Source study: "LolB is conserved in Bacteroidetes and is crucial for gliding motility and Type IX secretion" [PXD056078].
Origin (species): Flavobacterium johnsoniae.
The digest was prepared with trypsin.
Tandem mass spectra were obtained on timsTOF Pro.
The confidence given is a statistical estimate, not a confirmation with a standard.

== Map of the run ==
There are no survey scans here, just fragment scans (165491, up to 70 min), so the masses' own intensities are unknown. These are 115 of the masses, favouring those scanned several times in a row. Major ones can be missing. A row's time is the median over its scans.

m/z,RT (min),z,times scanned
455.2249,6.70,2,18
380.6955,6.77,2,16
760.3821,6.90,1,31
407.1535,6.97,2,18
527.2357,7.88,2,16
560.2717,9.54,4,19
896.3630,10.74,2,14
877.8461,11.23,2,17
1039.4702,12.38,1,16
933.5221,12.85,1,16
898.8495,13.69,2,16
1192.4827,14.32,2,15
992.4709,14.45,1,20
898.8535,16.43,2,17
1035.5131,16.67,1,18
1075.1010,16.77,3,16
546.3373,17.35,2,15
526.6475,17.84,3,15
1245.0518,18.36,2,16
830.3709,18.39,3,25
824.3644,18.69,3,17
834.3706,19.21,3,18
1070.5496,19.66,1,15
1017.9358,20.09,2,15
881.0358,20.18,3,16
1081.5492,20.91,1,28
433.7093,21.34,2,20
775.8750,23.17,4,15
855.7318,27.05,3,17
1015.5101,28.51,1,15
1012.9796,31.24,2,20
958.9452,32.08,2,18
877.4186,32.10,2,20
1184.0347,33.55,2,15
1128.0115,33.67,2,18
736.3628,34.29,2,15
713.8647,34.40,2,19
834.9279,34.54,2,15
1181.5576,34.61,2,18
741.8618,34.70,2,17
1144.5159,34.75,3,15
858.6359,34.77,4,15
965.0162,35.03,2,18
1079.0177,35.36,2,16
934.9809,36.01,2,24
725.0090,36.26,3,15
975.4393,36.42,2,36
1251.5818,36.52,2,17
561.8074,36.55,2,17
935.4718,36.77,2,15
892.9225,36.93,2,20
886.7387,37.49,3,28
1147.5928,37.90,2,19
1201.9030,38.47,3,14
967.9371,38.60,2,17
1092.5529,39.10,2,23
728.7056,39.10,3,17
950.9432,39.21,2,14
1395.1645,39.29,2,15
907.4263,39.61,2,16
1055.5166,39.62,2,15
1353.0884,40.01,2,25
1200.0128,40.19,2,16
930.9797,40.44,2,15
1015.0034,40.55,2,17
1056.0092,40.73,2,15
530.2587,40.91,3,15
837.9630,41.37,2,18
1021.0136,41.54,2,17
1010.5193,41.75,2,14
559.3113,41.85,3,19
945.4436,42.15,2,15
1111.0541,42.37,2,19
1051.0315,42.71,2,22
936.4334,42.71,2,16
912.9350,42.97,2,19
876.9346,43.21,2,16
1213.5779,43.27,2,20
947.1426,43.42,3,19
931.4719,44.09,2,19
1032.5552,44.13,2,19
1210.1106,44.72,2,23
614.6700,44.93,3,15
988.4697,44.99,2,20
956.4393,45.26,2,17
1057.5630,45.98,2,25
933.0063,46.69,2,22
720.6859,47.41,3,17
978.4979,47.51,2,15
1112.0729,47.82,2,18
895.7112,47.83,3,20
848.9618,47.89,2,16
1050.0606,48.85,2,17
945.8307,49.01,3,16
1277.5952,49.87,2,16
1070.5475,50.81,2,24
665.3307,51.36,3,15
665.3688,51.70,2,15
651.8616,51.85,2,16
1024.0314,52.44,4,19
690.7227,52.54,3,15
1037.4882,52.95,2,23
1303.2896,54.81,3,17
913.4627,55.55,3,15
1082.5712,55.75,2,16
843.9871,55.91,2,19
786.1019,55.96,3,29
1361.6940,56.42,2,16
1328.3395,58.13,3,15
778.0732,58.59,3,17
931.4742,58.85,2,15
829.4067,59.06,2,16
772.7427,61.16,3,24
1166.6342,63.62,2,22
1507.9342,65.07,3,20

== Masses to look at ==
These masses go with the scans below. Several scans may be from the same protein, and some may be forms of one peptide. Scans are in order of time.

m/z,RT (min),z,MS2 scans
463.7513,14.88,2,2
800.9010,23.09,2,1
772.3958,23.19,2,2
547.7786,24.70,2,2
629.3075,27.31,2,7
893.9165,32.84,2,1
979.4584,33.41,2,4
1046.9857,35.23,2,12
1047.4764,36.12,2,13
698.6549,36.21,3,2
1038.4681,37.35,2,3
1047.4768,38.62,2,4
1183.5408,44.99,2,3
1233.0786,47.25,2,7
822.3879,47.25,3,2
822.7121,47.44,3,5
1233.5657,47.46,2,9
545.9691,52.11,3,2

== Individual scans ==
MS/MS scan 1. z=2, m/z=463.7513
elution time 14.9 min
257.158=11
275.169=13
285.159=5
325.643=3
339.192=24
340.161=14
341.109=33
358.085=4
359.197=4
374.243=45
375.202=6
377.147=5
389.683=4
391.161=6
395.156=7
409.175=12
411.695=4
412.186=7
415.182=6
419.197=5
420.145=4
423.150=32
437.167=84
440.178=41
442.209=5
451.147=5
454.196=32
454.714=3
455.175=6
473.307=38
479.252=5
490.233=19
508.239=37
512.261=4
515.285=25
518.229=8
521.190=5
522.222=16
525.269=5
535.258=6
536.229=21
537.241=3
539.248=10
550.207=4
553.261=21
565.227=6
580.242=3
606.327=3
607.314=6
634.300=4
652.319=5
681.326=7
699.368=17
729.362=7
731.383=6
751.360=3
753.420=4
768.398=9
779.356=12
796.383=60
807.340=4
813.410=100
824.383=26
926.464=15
Putative peptide: LD[Dehydrated]QDVVQK
Certainty: probable, 85%
Next best: other - unlikely, 15%
Protein: TonB-dependent receptor, plug (Fjoh_0252, A5FND7)
What each peak is:
257.158  y2-H2O
275.169  y2
341.109  int D[Dehydrated]QD
374.243  y3
437.167  b4-NH3
440.178  int D[Dehydrated]QDV
454.196  b4
473.307  y4
525.269  a5
535.258  b5-H2O
536.229  b5-NH3
553.261  b5
652.319  b6
699.368  y6-NH3
796.383  y7-NH3
813.410  y7

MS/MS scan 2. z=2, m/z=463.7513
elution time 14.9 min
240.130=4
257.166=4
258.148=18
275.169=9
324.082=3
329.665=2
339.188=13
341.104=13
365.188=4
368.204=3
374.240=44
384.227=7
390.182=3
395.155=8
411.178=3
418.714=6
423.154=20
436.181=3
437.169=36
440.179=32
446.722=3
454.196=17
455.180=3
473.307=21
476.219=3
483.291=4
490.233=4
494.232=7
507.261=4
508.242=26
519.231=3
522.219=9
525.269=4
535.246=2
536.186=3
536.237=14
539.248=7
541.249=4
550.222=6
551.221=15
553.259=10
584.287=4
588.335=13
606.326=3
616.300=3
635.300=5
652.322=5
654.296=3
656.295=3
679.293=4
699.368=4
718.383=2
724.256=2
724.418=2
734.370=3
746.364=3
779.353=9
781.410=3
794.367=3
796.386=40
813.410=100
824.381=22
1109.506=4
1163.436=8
The same precursor as scan 1 and at about the same time. Shared peaks include scan 1's b4, b5, b6, y2, y3, y4 and y7.
Putative peptide: LD[Dehydrated]QDVVQK
Certainty: probable, 90%
Protein: TonB-dependent receptor, plug (Fjoh_0252, A5FND7)
What each peak is:
258.148  y2-NH3
275.169  y2
374.240  y3
436.181  b4-H2O
437.169  b4-NH3
440.179  int D[Dehydrated]QDV
454.196  b4
473.307  y4
525.269  a5
535.246  b5-H2O
536.237  b5-NH3
553.259  b5
588.335  y5
635.300  b6-NH3
652.322  b6
699.368  y6-NH3
796.386  y7-NH3
813.410  y7

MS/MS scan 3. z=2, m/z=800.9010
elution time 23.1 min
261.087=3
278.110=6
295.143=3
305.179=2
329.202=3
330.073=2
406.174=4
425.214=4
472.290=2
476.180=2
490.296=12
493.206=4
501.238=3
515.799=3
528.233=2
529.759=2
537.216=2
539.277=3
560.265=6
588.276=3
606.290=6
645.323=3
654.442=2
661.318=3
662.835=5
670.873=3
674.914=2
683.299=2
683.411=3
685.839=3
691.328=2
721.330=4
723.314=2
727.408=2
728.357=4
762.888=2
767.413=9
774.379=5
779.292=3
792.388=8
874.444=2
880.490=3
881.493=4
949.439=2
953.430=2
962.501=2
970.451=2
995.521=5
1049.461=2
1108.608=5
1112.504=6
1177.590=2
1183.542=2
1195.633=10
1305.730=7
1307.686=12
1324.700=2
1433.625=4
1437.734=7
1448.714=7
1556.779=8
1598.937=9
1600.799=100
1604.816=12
Putative peptide: YNQSLDLNYK[Carbamidomethyl]TGK
Certainty: probable, 90%
Protein: TonB-dependent receptor, plug (Fjoh_0252, A5FND7)
What each peak is:
261.087  b2-NH3
278.110  b2
305.179  y3
406.174  b3
472.290  y4-H2O
476.180  b4-NH3
490.296  y4
493.206  b4
588.276  b5-H2O
606.290  b5
767.413  y6
792.388  precursor-NH3^2
880.490  y7
995.521  y8
1108.608  y9
1195.633  y10
1437.734  y12
1600.799  precursor

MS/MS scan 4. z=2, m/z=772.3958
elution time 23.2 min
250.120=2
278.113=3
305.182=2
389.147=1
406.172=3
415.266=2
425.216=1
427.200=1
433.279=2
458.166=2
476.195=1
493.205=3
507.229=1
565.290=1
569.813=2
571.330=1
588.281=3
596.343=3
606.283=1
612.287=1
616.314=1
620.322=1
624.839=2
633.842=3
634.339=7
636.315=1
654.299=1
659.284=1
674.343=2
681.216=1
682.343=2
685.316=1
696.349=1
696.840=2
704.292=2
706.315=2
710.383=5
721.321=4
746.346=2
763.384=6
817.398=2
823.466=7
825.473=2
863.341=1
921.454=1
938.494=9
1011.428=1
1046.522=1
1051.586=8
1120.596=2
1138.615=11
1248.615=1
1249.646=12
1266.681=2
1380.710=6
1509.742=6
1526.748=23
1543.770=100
Compared with scan 3, the neutral mass is about 57.01 Da lighter. Shared peaks include that scan's b2, b3, b4, b5 and y3. Moved by the same mass: that scan's y4 to 433.279, y7 to 823.466, y8 to 938.494, y9 to 1051.586, y10 to 1138.615.
Putative peptide: YNQSLDLNYKTGK
Certainty: confident, 99%
Protein: TonB-dependent receptor, plug (Fjoh_0252, A5FND7)
What each peak is:
250.120  a2
278.113  b2
305.182  y3
389.147  b3-NH3
406.172  b3
415.266  y4-H2O
433.279  y4
493.205  b4
569.813  y10^2
588.281  b5-H2O
596.343  y5
606.283  b5
624.839  y11-H2O^2
633.842  y11^2
682.343  y12-NH3^2
704.292  b6-NH3
710.383  y6
721.321  b6
763.384  precursor-H2O^2
823.466  y7
921.454  y8-NH3
938.494  y8
1051.586  y9
1120.596  y10-H2O
1138.615  y10
1249.646  y11-NH3
1266.681  y11
1380.710  y12
1543.770  precursor

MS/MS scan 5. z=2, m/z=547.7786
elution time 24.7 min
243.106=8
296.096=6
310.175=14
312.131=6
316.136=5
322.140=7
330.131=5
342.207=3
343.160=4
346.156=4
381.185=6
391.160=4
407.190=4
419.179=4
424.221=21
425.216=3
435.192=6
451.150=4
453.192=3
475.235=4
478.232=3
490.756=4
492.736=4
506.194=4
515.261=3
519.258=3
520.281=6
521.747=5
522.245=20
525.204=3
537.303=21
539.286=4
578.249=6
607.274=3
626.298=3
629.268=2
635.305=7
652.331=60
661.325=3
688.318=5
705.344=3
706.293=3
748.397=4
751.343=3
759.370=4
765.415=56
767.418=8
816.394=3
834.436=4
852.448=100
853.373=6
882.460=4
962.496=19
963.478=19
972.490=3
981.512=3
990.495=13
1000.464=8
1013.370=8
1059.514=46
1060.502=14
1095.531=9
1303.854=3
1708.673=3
Putative peptide: NQSLDLNYK
Certainty: confident, 99%
Protein: TonB-dependent receptor, plug (Fjoh_0252, A5FND7)
What each peak is:
243.106  b2
310.175  y2
312.131  b3-H2O
343.160  int DLN
407.190  y3-NH3
424.221  y3
425.216  b4-H2O
490.756  y8^2
520.281  y4-NH3
537.303  y4
635.305  y5-NH3
652.331  y5
765.415  y6
834.436  y7-H2O
852.448  y7
962.496  y8-H2O
963.478  y8-NH3

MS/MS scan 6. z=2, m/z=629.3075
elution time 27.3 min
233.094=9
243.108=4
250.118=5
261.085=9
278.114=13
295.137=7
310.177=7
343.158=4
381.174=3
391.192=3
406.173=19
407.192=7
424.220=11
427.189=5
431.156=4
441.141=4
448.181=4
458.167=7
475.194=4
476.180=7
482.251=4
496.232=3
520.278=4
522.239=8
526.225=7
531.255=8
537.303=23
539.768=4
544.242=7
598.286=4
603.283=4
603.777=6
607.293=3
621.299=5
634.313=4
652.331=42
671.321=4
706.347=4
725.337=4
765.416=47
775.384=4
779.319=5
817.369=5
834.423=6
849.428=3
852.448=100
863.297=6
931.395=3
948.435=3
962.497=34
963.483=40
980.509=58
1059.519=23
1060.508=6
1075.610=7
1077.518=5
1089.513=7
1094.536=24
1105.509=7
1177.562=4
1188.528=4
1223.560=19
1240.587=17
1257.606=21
Against scan 5, the neutral mass is about 163.06 Da heavier. Shared peaks include scan 5's y2, y3, y4, y5, y6 and y7. Moved by the same mass: that scan's b2 to 406.173 (b3 here).
Putative peptide: YNQSLDLNYK
Certainty: confident, 99%
Protein: TonB-dependent receptor, plug (Fjoh_0252, A5FND7)
What each peak is:
243.108  int NQ
250.118  a2
261.085  b2-NH3
278.114  b2
310.177  y2
406.173  b3
407.192  y3-NH3
424.220  y3
475.194  b4-H2O
476.180  b4-NH3
520.278  y4-NH3
537.303  y4
652.331  y5
765.416  y6
817.369  b7-NH3
852.448  y7
962.497  y8-H2O
963.483  y8-NH3
980.509  y8
1077.518  y9-NH3
1257.606  precursor

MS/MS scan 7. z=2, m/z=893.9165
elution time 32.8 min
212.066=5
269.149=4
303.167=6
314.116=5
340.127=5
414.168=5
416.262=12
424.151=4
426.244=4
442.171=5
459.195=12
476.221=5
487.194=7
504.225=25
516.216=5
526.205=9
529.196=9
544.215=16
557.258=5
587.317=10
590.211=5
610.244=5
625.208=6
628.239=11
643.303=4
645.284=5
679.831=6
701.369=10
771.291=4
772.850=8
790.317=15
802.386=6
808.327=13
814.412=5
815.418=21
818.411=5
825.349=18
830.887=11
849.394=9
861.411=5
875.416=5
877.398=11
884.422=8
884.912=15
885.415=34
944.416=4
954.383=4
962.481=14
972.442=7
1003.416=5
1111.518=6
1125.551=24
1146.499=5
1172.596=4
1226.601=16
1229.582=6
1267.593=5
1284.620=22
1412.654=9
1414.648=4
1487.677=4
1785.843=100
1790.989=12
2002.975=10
Putative peptide: AGNNFGTYFNNGNIQR
Certainty: confident, 99%
Protein: TonB-dependent receptor, plug (Fjoh_0252, A5FND7)
What each peak is:
340.127  b4-NH3
416.262  y3
487.194  b5-NH3
504.225  b5
544.215  b6-NH3
587.317  y5
701.369  y6
808.327  b8-NH3
815.418  y7
825.349  b8
849.394  y15-H2O^2
884.912  precursor-H2O^2
885.415  precursor-NH3^2
962.481  y8
1125.551  y9
1226.601  y10
1412.654  y12-H2O

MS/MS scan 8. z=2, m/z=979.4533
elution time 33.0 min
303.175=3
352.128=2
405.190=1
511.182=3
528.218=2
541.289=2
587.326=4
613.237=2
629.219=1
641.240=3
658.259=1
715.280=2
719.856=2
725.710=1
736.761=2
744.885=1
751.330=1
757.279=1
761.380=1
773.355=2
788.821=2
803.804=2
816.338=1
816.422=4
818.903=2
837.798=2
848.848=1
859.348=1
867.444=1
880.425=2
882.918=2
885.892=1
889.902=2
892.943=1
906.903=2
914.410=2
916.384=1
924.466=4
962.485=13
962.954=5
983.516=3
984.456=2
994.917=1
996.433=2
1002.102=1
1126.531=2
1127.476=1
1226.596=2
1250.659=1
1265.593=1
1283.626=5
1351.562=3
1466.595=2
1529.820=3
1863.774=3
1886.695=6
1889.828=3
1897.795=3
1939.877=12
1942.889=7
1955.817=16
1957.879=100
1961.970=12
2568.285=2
Relative to scan 7, the neutral mass is about 171.07 Da heavier. Recurring here: scan 7's y5, y8 and y10. Shifted by that mass: that scan's b8 to 996.433 (b10 here).
Putative peptide: GNAGNNFGTYFNNGNIQR
Certainty: probable, 90%
Protein: TonB-dependent receptor, plug (Fjoh_0252, A5FND7)
What each peak is:
303.175  y2
511.182  b6-NH3
528.218  b6
587.326  y5
658.259  b7-NH3
715.280  b8-NH3
816.338  b9-NH3
962.485  y8
996.433  b10
1226.596  y10
1265.593  y11-H2O
1283.626  y11

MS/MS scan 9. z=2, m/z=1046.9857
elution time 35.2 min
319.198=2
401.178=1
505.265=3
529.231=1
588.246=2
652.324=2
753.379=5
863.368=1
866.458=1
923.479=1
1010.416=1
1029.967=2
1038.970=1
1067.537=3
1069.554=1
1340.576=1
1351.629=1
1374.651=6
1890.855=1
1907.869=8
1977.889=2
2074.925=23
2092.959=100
Putative peptide: NANTGFNGSYSGGITFGETAK
Certainty: confident, 99%
Protein: TonB-dependent receptor, plug (Fjoh_0252, A5FND7)
What each peak is:
319.198  y3
401.178  b4
505.265  y5
588.246  b6-NH3
652.324  y6
753.379  y7
863.368  b9
866.458  y8
923.479  y9
1067.537  y11
1340.576  b14
1374.651  y14
1890.855  y19-NH3
1907.869  y19
2092.959  precursor

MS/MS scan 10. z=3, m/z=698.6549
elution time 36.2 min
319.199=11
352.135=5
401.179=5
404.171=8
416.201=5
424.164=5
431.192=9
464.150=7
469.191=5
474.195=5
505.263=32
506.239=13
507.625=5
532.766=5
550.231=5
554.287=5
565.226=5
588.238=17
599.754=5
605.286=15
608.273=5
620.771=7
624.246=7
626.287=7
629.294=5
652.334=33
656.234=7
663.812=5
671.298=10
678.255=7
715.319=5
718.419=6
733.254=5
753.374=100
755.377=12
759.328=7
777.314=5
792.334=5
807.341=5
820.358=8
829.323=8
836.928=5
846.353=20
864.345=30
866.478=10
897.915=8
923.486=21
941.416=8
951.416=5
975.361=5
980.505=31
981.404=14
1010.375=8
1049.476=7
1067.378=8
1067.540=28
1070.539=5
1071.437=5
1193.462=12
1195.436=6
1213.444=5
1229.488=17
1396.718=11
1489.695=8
Compared with scan 9, this peptide measures about 0.99 Da heavier. Shared peaks include that scan's b4, y3, y5, y6, y7, y8, y9 and y11. Shifted by that mass: that scan's b9 to 864.345.
Putative peptide: NANTGFN[Deamidated]GSYSGGITFGETAK
Certainty: probable, 95%
Protein: TonB-dependent receptor, plug (Fjoh_0252, A5FND7)
What each peak is:
319.199  y3
401.179  b4
505.263  y5
588.238  b6-NH3
652.334  y6
753.374  y7
777.314  b8
846.353  b9-H2O
864.345  b9
866.478  y8
897.915  y18^2
923.486  y9
980.505  y10
1010.375  b10-NH3
1067.540  y11
1489.695  y15

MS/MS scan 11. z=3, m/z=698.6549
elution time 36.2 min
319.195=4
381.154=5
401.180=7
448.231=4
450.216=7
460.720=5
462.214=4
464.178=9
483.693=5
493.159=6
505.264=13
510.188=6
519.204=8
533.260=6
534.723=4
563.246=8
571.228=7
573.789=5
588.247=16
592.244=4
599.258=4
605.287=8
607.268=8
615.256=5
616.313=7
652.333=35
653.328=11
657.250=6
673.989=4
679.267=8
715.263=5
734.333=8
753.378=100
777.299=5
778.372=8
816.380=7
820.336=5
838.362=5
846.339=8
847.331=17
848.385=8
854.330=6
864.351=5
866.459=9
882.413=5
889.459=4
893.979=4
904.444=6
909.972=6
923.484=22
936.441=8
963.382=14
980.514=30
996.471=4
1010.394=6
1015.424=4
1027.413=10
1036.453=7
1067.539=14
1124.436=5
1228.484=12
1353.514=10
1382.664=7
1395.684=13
Same precursor as scan 10 and at about the same time. Shared peaks include scan 10's y3, y5, y6, y7, y8, y9, y10 and y11.
Putative peptide: NANTGFN[Deamidated]GSYSGGITFGETAK
Certainty: probable, 90%
Protein: TonB-dependent receptor, plug (Fjoh_0252, A5FND7)
What each peak is:
319.195  y3
401.180  b4
505.264  y5
588.247  b6-NH3
652.333  y6
753.378  y7
846.339  b9-H2O
847.331  b9-NH3
864.351  b9
866.459  y8
923.484  y9
980.514  y10
1010.394  b10-NH3
1027.413  b10
1067.539  y11
1228.484  b13

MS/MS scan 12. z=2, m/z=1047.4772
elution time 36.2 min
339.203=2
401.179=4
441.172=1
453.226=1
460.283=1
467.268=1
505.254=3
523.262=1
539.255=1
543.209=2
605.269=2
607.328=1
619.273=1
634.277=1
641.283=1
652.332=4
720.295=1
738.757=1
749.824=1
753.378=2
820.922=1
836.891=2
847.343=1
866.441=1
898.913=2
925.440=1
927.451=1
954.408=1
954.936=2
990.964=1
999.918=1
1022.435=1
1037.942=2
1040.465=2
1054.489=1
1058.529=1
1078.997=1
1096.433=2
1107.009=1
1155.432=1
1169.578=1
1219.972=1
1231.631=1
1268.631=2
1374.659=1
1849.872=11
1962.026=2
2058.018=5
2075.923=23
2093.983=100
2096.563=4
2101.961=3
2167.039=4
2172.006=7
The same neutral mass as scan 10, at another charge and at about the same time. Recurring here: that scan's b4, y6 and y7.
Putative peptide: NANTGFN[Deamidated]GSYSGGITFGETAK
Certainty: probable, 90%
Protein: TonB-dependent receptor, plug (Fjoh_0252, A5FND7)
What each peak is:
401.179  b4
441.172  b5-NH3
605.269  b6
652.332  y6
720.295  b7
753.378  y7
954.936  y19^2
1096.433  b11-H2O
1374.659  y14

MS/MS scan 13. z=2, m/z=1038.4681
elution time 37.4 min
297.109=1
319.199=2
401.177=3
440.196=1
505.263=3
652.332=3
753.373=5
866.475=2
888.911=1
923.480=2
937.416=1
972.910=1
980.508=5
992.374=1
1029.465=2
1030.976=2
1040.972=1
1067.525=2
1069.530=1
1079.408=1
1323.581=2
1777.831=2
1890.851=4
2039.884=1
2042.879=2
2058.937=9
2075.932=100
Against scan 9, the neutral mass is about 17.04 Da lighter. The peaks in common include scan 9's b4, y3, y5, y6, y7, y8, y9 and y11. Shifted by that mass: that scan's y19 to 1890.851.
Putative peptide: NANTGFN[Ammonia-loss]GSYSGGITFGETAK
Certainty: likely, 70%
Next best: other - unlikely, 30%
Protein: TonB-dependent receptor, plug (Fjoh_0252, A5FND7), if the peptide is right
What each peak is:
319.199  y3
401.177  b4
440.196  b5-H2O
505.263  y5
652.332  y6
753.373  y7
866.475  y8
888.911  y18^2
923.480  y9
937.416  y19-NH3^2
980.508  y10
992.374  b10-NH3
1029.465  precursor-H2O^2
1067.525  y11
1079.408  b11-NH3
1323.581  b14
1890.851  y19
2075.932  precursor

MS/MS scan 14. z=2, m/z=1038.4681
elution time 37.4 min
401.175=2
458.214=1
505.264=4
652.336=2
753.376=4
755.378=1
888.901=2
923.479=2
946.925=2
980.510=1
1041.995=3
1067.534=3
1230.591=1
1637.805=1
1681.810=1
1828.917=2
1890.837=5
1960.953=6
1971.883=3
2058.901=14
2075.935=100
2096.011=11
Relative to scan 9, the neutral mass is about 17.04 Da lighter. Recurring here: that scan's b4, y5, y6, y7, y9 and y11. Shifted by that mass: scan 9's y19 to 1890.837.
Putative peptide: NANTGFN[Ammonia-loss]GSYSGGITFGETAK
Certainty: likely, 70%
Next best: other - unlikely, 30%
Protein: TonB-dependent receptor, plug (Fjoh_0252, A5FND7), if the peptide is right
What each peak is:
401.175  b4
505.264  y5
652.336  y6
753.376  y7
888.901  y18^2
923.479  y9
980.510  y10
1067.534  y11
1230.591  y12
1890.837  y19
2075.935  precursor

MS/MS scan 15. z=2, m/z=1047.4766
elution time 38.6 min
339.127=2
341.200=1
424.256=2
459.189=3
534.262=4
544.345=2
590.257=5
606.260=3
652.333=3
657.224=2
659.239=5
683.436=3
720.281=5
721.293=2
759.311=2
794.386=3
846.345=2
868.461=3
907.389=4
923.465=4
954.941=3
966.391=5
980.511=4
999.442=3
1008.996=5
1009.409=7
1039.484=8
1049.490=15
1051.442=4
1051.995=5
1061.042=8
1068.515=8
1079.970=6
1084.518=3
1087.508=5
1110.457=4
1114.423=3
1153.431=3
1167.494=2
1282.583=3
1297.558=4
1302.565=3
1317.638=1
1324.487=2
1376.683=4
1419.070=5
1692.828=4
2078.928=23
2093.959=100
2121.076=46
Same precursor as scan 12, but 2 min later. A modification may sit on another residue here, which would move the fragments between the two sites. Shared peaks include scan 12's b7, y6 and y19^2.
Putative peptide: NAN[Deamidated]TGFNGSYSGGITFGETAK
Certainty: likely, 75%
Next best: N[Deamidated]ANTGFNGSYSGGITFGETAK - unlikely, 5%; other - unlikely, 20%
Too few site-determining ions to place the modification firmly.
Protein: TonB-dependent receptor, plug (Fjoh_0252, A5FND7), if the peptide is right
What each peak is, taking the likeliest candidate:
459.189  b5
534.262  y11^2
606.260  b6
652.333  y6
720.281  b7
759.311  b8-H2O
846.345  b9-H2O
923.465  y9
954.941  y19^2
980.511  y10
1009.409  b10-H2O
1114.423  b11
1317.638  y13
2093.959  precursor

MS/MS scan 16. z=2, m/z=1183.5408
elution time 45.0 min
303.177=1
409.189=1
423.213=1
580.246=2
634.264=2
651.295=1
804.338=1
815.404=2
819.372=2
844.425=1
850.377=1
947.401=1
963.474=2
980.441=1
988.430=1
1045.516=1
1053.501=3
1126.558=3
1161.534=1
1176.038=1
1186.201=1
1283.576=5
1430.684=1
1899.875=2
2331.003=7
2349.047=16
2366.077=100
Putative peptide: NFFGNAGNNFGTYFNNGNIQR
Certainty: probable, 90%
Protein: TonB-dependent receptor, plug (Fjoh_0252, A5FND7)
What each peak is:
303.177  y2
409.189  b3
580.246  b5
634.264  b6-NH3
651.295  b6
804.338  b8-H2O
815.404  y7
1430.684  y12
2366.077  precursor

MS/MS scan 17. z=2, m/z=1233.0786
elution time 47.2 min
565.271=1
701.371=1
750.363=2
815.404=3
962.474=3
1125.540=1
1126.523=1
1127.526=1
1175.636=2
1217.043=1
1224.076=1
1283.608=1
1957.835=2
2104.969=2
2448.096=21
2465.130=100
Against scan 7, this peptide measures about 678.32 Da heavier. The peaks in common include that scan's y6, y7, y8 and y9.
Putative peptide: VNFFGNAGNNFGTYFNNGNIQR
Certainty: probable, 90%
Protein: TonB-dependent receptor, plug (Fjoh_0252, A5FND7)
What each peak is:
565.271  b5
701.371  y6
750.363  b7
815.404  y7
962.474  y8
1125.540  y9
1126.523  y20^2
1224.076  precursor-H2O^2
1283.608  y11
2104.969  y19
2465.130  precursor

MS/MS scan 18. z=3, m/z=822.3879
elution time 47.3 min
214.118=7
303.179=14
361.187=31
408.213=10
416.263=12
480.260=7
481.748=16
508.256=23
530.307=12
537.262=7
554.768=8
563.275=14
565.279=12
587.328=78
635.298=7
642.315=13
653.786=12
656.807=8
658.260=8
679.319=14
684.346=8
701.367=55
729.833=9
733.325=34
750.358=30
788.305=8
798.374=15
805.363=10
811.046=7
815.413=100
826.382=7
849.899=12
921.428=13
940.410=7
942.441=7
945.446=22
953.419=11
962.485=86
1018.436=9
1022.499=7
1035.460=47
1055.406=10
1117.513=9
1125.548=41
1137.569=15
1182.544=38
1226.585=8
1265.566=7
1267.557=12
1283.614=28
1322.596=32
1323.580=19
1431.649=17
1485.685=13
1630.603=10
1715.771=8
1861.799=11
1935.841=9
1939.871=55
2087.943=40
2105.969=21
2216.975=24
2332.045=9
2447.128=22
Same neutral mass as scan 17, at another charge and at about the same time. Recurring here: scan 17's b5, b7, y6, y7, y8, y9 and y11.
Putative peptide: VNFFGNAGNNFGTYFNNGNIQR
Certainty: confident, 99%
Protein: TonB-dependent receptor, plug (Fjoh_0252, A5FND7)
What each peak is:
214.118  b2
303.179  y2
361.187  b3
408.213  y7^2
416.263  y3
480.260  a4
481.748  y8^2
508.256  b4
530.307  y4
554.768  y9-NH3^2
563.275  y9^2
565.279  b5
587.328  y5
642.315  y11^2
679.319  b6
684.346  y6-NH3
701.367  y6
733.325  b7-NH3
750.358  b7
798.374  y7-NH3
815.413  y7
849.899  y15-NH3^2
921.428  b9
942.441  y17-NH3^2
945.446  y8-NH3
962.485  y8
1018.436  b10-NH3
1035.460  b10
1117.513  y20-H2O^2
1125.548  y9
1182.544  b11
1226.585  y10
1283.614  y11
1322.596  b13-H2O
1323.580  b13-NH3
1715.771  y15
1861.799  b17-NH3
1935.841  b18
1939.871  y18-H2O
2087.943  y19-NH3

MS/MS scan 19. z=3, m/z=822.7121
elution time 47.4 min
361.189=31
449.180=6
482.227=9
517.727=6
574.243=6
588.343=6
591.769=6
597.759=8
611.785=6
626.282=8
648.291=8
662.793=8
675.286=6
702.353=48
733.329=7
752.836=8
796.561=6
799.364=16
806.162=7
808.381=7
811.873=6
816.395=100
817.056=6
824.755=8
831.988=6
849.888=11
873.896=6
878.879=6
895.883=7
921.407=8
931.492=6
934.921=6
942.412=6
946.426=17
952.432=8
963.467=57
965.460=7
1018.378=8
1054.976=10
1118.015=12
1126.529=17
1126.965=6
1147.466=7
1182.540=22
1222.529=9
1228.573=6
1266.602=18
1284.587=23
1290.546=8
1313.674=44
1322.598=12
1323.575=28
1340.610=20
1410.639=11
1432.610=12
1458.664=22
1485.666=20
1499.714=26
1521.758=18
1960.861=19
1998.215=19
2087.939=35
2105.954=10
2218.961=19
Relative to scan 17, this peptide measures about 0.97 Da heavier. Moved by the same mass: that scan's y6 to 702.353, y7 to 816.395, y8 to 963.467, y9 to 1126.529, y11 to 1284.587.
Putative peptide: VNFFGNAGNNFGTYFNN[Deamidated]GNIQR
Certainty: possible, 60%
Next best: VNFFGNAGNNFGTYFNNGN[Deamidated]IQR - unlikely, 15%; VNFFGNAGNNFGTYFNNGNIQ[Deamidated]R - unlikely, 5%; other - unlikely, 20%
Too few site-determining ions to place the modification firmly.
Protein: TonB-dependent receptor, plug (Fjoh_0252, A5FND7)
What each peak is, taking the likeliest candidate:
361.189  b3
482.227  y8^2
702.353  y6
733.329  b7-NH3
799.364  y7-NH3
816.395  y7
849.888  y15-H2O^2
921.407  b9
942.412  y17-H2O^2
946.426  y8-NH3
963.467  y8
1118.015  y20-H2O^2
1126.529  y9
1182.540  b11
1222.529  b12-NH3
1266.602  y11-H2O
1284.587  y11
1322.598  b13-H2O
1323.575  b13-NH3
1340.610  b13
1485.666  b14-H2O
2087.939  y19-H2O
2105.954  y19

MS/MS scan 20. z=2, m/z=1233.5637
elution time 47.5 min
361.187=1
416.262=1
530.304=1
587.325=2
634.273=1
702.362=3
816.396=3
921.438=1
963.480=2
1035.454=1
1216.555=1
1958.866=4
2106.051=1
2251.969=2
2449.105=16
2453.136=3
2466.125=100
Compared with scan 18, this peptide measures about 0.97 Da heavier. Recurring here: that scan's b3, b9, b10, y3, y4 and y5. Shifted by that mass: that scan's y7 to 816.396.
Putative peptide: VNFFGNAGNNFGTYFNN[Deamidated]GNIQR
Certainty: probable, 85%
Next best: other - unlikely, 15%
Protein: TonB-dependent receptor, plug (Fjoh_0252, A5FND7)
What each peak is:
361.187  b3
416.262  y3
530.304  y4
587.325  y5
702.362  y6
816.396  y7
921.438  b9
963.480  y8
1035.454  b10
1958.866  y18
2466.125  precursor

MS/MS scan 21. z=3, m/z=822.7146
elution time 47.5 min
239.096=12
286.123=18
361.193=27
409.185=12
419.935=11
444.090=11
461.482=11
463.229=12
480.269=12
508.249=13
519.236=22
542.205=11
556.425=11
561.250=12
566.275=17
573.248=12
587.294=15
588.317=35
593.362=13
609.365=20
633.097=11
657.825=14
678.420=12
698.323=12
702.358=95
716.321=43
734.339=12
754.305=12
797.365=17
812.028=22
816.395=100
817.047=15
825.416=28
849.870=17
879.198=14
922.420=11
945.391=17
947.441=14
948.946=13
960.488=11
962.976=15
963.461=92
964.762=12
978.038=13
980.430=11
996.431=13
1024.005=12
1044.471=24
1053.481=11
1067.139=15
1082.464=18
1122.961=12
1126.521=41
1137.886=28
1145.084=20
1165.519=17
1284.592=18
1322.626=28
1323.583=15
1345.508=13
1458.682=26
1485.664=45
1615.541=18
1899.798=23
Putative peptide: VNFFGNAGNNFGTYFNNGN[Deamidated]IQR
Certainty: possible, 50%
Next best: VNFFGNAGNNFGTYFNNGNIQ[Deamidated]R - unlikely, 25%; VNFFGNAGNNFGTYFNN[Deamidated]GNIQR - unlikely, 10%; other - unlikely, 15%
Too few site-determining ions to place the modification firmly.
Protein: TonB-dependent receptor, plug (Fjoh_0252, A5FND7)
What each peak is, taking the likeliest candidate:
361.193  b3
409.185  int NFF
508.249  b4
588.317  y5
702.358  y6
816.395  y7
817.047  precursor-NH3^3
849.870  y15-H2O^2
963.461  y8
1044.471  y19-H2O^2
1053.481  y19^2
1126.521  y9
1165.519  b11-NH3
1284.592  y11
1323.583  b13-NH3
1485.664  b14-H2O

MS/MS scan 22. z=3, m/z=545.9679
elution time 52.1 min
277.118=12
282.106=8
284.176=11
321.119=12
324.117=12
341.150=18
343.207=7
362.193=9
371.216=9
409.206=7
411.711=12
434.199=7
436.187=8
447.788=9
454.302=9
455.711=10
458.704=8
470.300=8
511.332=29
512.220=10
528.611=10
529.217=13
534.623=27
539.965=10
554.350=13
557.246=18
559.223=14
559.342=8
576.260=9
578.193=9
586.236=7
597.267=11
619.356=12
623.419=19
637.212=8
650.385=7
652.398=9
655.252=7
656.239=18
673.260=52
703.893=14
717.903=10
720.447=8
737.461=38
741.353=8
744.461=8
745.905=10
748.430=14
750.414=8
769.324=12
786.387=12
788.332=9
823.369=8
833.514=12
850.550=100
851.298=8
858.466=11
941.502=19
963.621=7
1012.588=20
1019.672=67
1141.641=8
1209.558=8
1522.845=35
Putative peptide: NPEGMSGIINIILHK
Certainty: confident, 98%
Protein: TonB-dependent receptor, plug (Fjoh_0252, A5FND7)
What each peak is:
284.176  y2
324.117  b3-NH3
341.150  b3
454.302  int IINI
529.217  b5
539.965  precursor-H2O^3
554.350  y10^2
623.419  y5
655.252  b7-H2O
656.239  b7-NH3
673.260  b7
703.893  y13-H2O^2
720.447  y6-NH3
737.461  y6
769.324  b8-NH3
833.514  y7-NH3
850.550  y7
963.621  y8

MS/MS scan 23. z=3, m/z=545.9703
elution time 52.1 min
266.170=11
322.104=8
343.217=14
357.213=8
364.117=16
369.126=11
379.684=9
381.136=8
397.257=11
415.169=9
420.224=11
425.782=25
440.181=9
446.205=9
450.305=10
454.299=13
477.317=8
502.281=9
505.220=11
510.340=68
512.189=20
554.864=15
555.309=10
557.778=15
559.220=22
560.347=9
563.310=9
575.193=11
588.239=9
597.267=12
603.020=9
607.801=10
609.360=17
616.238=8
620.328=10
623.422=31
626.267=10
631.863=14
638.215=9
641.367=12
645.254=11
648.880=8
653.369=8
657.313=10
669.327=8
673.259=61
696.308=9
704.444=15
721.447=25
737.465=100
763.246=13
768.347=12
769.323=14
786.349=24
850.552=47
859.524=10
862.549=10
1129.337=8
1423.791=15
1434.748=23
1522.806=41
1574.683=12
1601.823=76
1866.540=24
The same precursor as scan 22 and at about the same time. Recurring here: scan 22's b7, y5, y6 and y7.
Putative peptide: NPEGMSGIINIILHK
Certainty: confident, 99%
Protein: TonB-dependent receptor, plug (Fjoh_0252, A5FND7)
What each peak is:
381.136  b4-NH3
397.257  y3
425.782  y7^2
454.299  int IINI
477.317  int IILH
510.340  y4
512.189  b5-NH3
559.220  int PEGMSG
616.238  b6
623.422  y5
673.259  b7
737.465  y6
768.347  b8-H2O
769.323  b8-NH3
786.349  b8
850.552  y7

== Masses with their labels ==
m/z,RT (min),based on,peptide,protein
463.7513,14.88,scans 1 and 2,LD[Dehydrated]QDVVQK,"TonB-dependent receptor, plug (A5FND7)"
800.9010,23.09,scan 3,YNQSLDLNYK[Carbamidomethyl]TGK,"TonB-dependent receptor, plug (A5FND7)"
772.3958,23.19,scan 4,YNQSLDLNYKTGK,"TonB-dependent receptor, plug (A5FND7)"
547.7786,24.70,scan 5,NQSLDLNYK,"TonB-dependent receptor, plug (A5FND7)"
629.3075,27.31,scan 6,YNQSLDLNYK,"TonB-dependent receptor, plug (A5FND7)"
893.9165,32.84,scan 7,AGNNFGTYFNNGNIQR,"TonB-dependent receptor, plug (A5FND7)"
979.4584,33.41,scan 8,GNAGNNFGTYFNNGNIQR,"TonB-dependent receptor, plug (A5FND7)"
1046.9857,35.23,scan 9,NANTGFNGSYSGGITFGETAK,"TonB-dependent receptor, plug (A5FND7)"
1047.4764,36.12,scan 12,NANTGFN[Deamidated]GSYSGGITFGETAK,"TonB-dependent receptor, plug (A5FND7)"
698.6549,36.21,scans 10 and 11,NANTGFN[Deamidated]GSYSGGITFGETAK,"TonB-dependent receptor, plug (A5FND7)"
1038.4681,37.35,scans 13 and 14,NANTGFN[Ammonia-loss]GSYSGGITFGETAK (uncertain),"TonB-dependent receptor, plug (A5FND7), if the peptide is right"
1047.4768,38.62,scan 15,NAN[Deamidated]TGFNGSYSGGITFGETAK (uncertain),"TonB-dependent receptor, plug (A5FND7), if the peptide is right"
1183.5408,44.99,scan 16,NFFGNAGNNFGTYFNNGNIQR,"TonB-dependent receptor, plug (A5FND7)"
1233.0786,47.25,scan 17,VNFFGNAGNNFGTYFNNGNIQR,"TonB-dependent receptor, plug (A5FND7)"
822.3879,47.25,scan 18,VNFFGNAGNNFGTYFNNGNIQR,"TonB-dependent receptor, plug (A5FND7)"
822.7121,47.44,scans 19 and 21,VNFFGNAGNNFGTYFNN[Deamidated]GNIQR (site uncertain),"TonB-dependent receptor, plug (A5FND7)"
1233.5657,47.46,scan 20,VNFFGNAGNNFGTYFNN[Deamidated]GNIQR,"TonB-dependent receptor, plug (A5FND7)"
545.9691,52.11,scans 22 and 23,NPEGMSGIINIILHK,"TonB-dependent receptor, plug (A5FND7)"

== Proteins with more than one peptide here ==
- Scans 1, 2, 3, 4, 5, 6, 7, 8, 9, 10, 11, 12, 16, 17, 18, 19, 20, 21, 22 and 23: 10 peptides of TonB-dependent receptor, plug (Fjoh_0252, A5FND7). These scans cover residues 210-288 of its 805 residues. Scans 13, 14 and 15 may belong here too.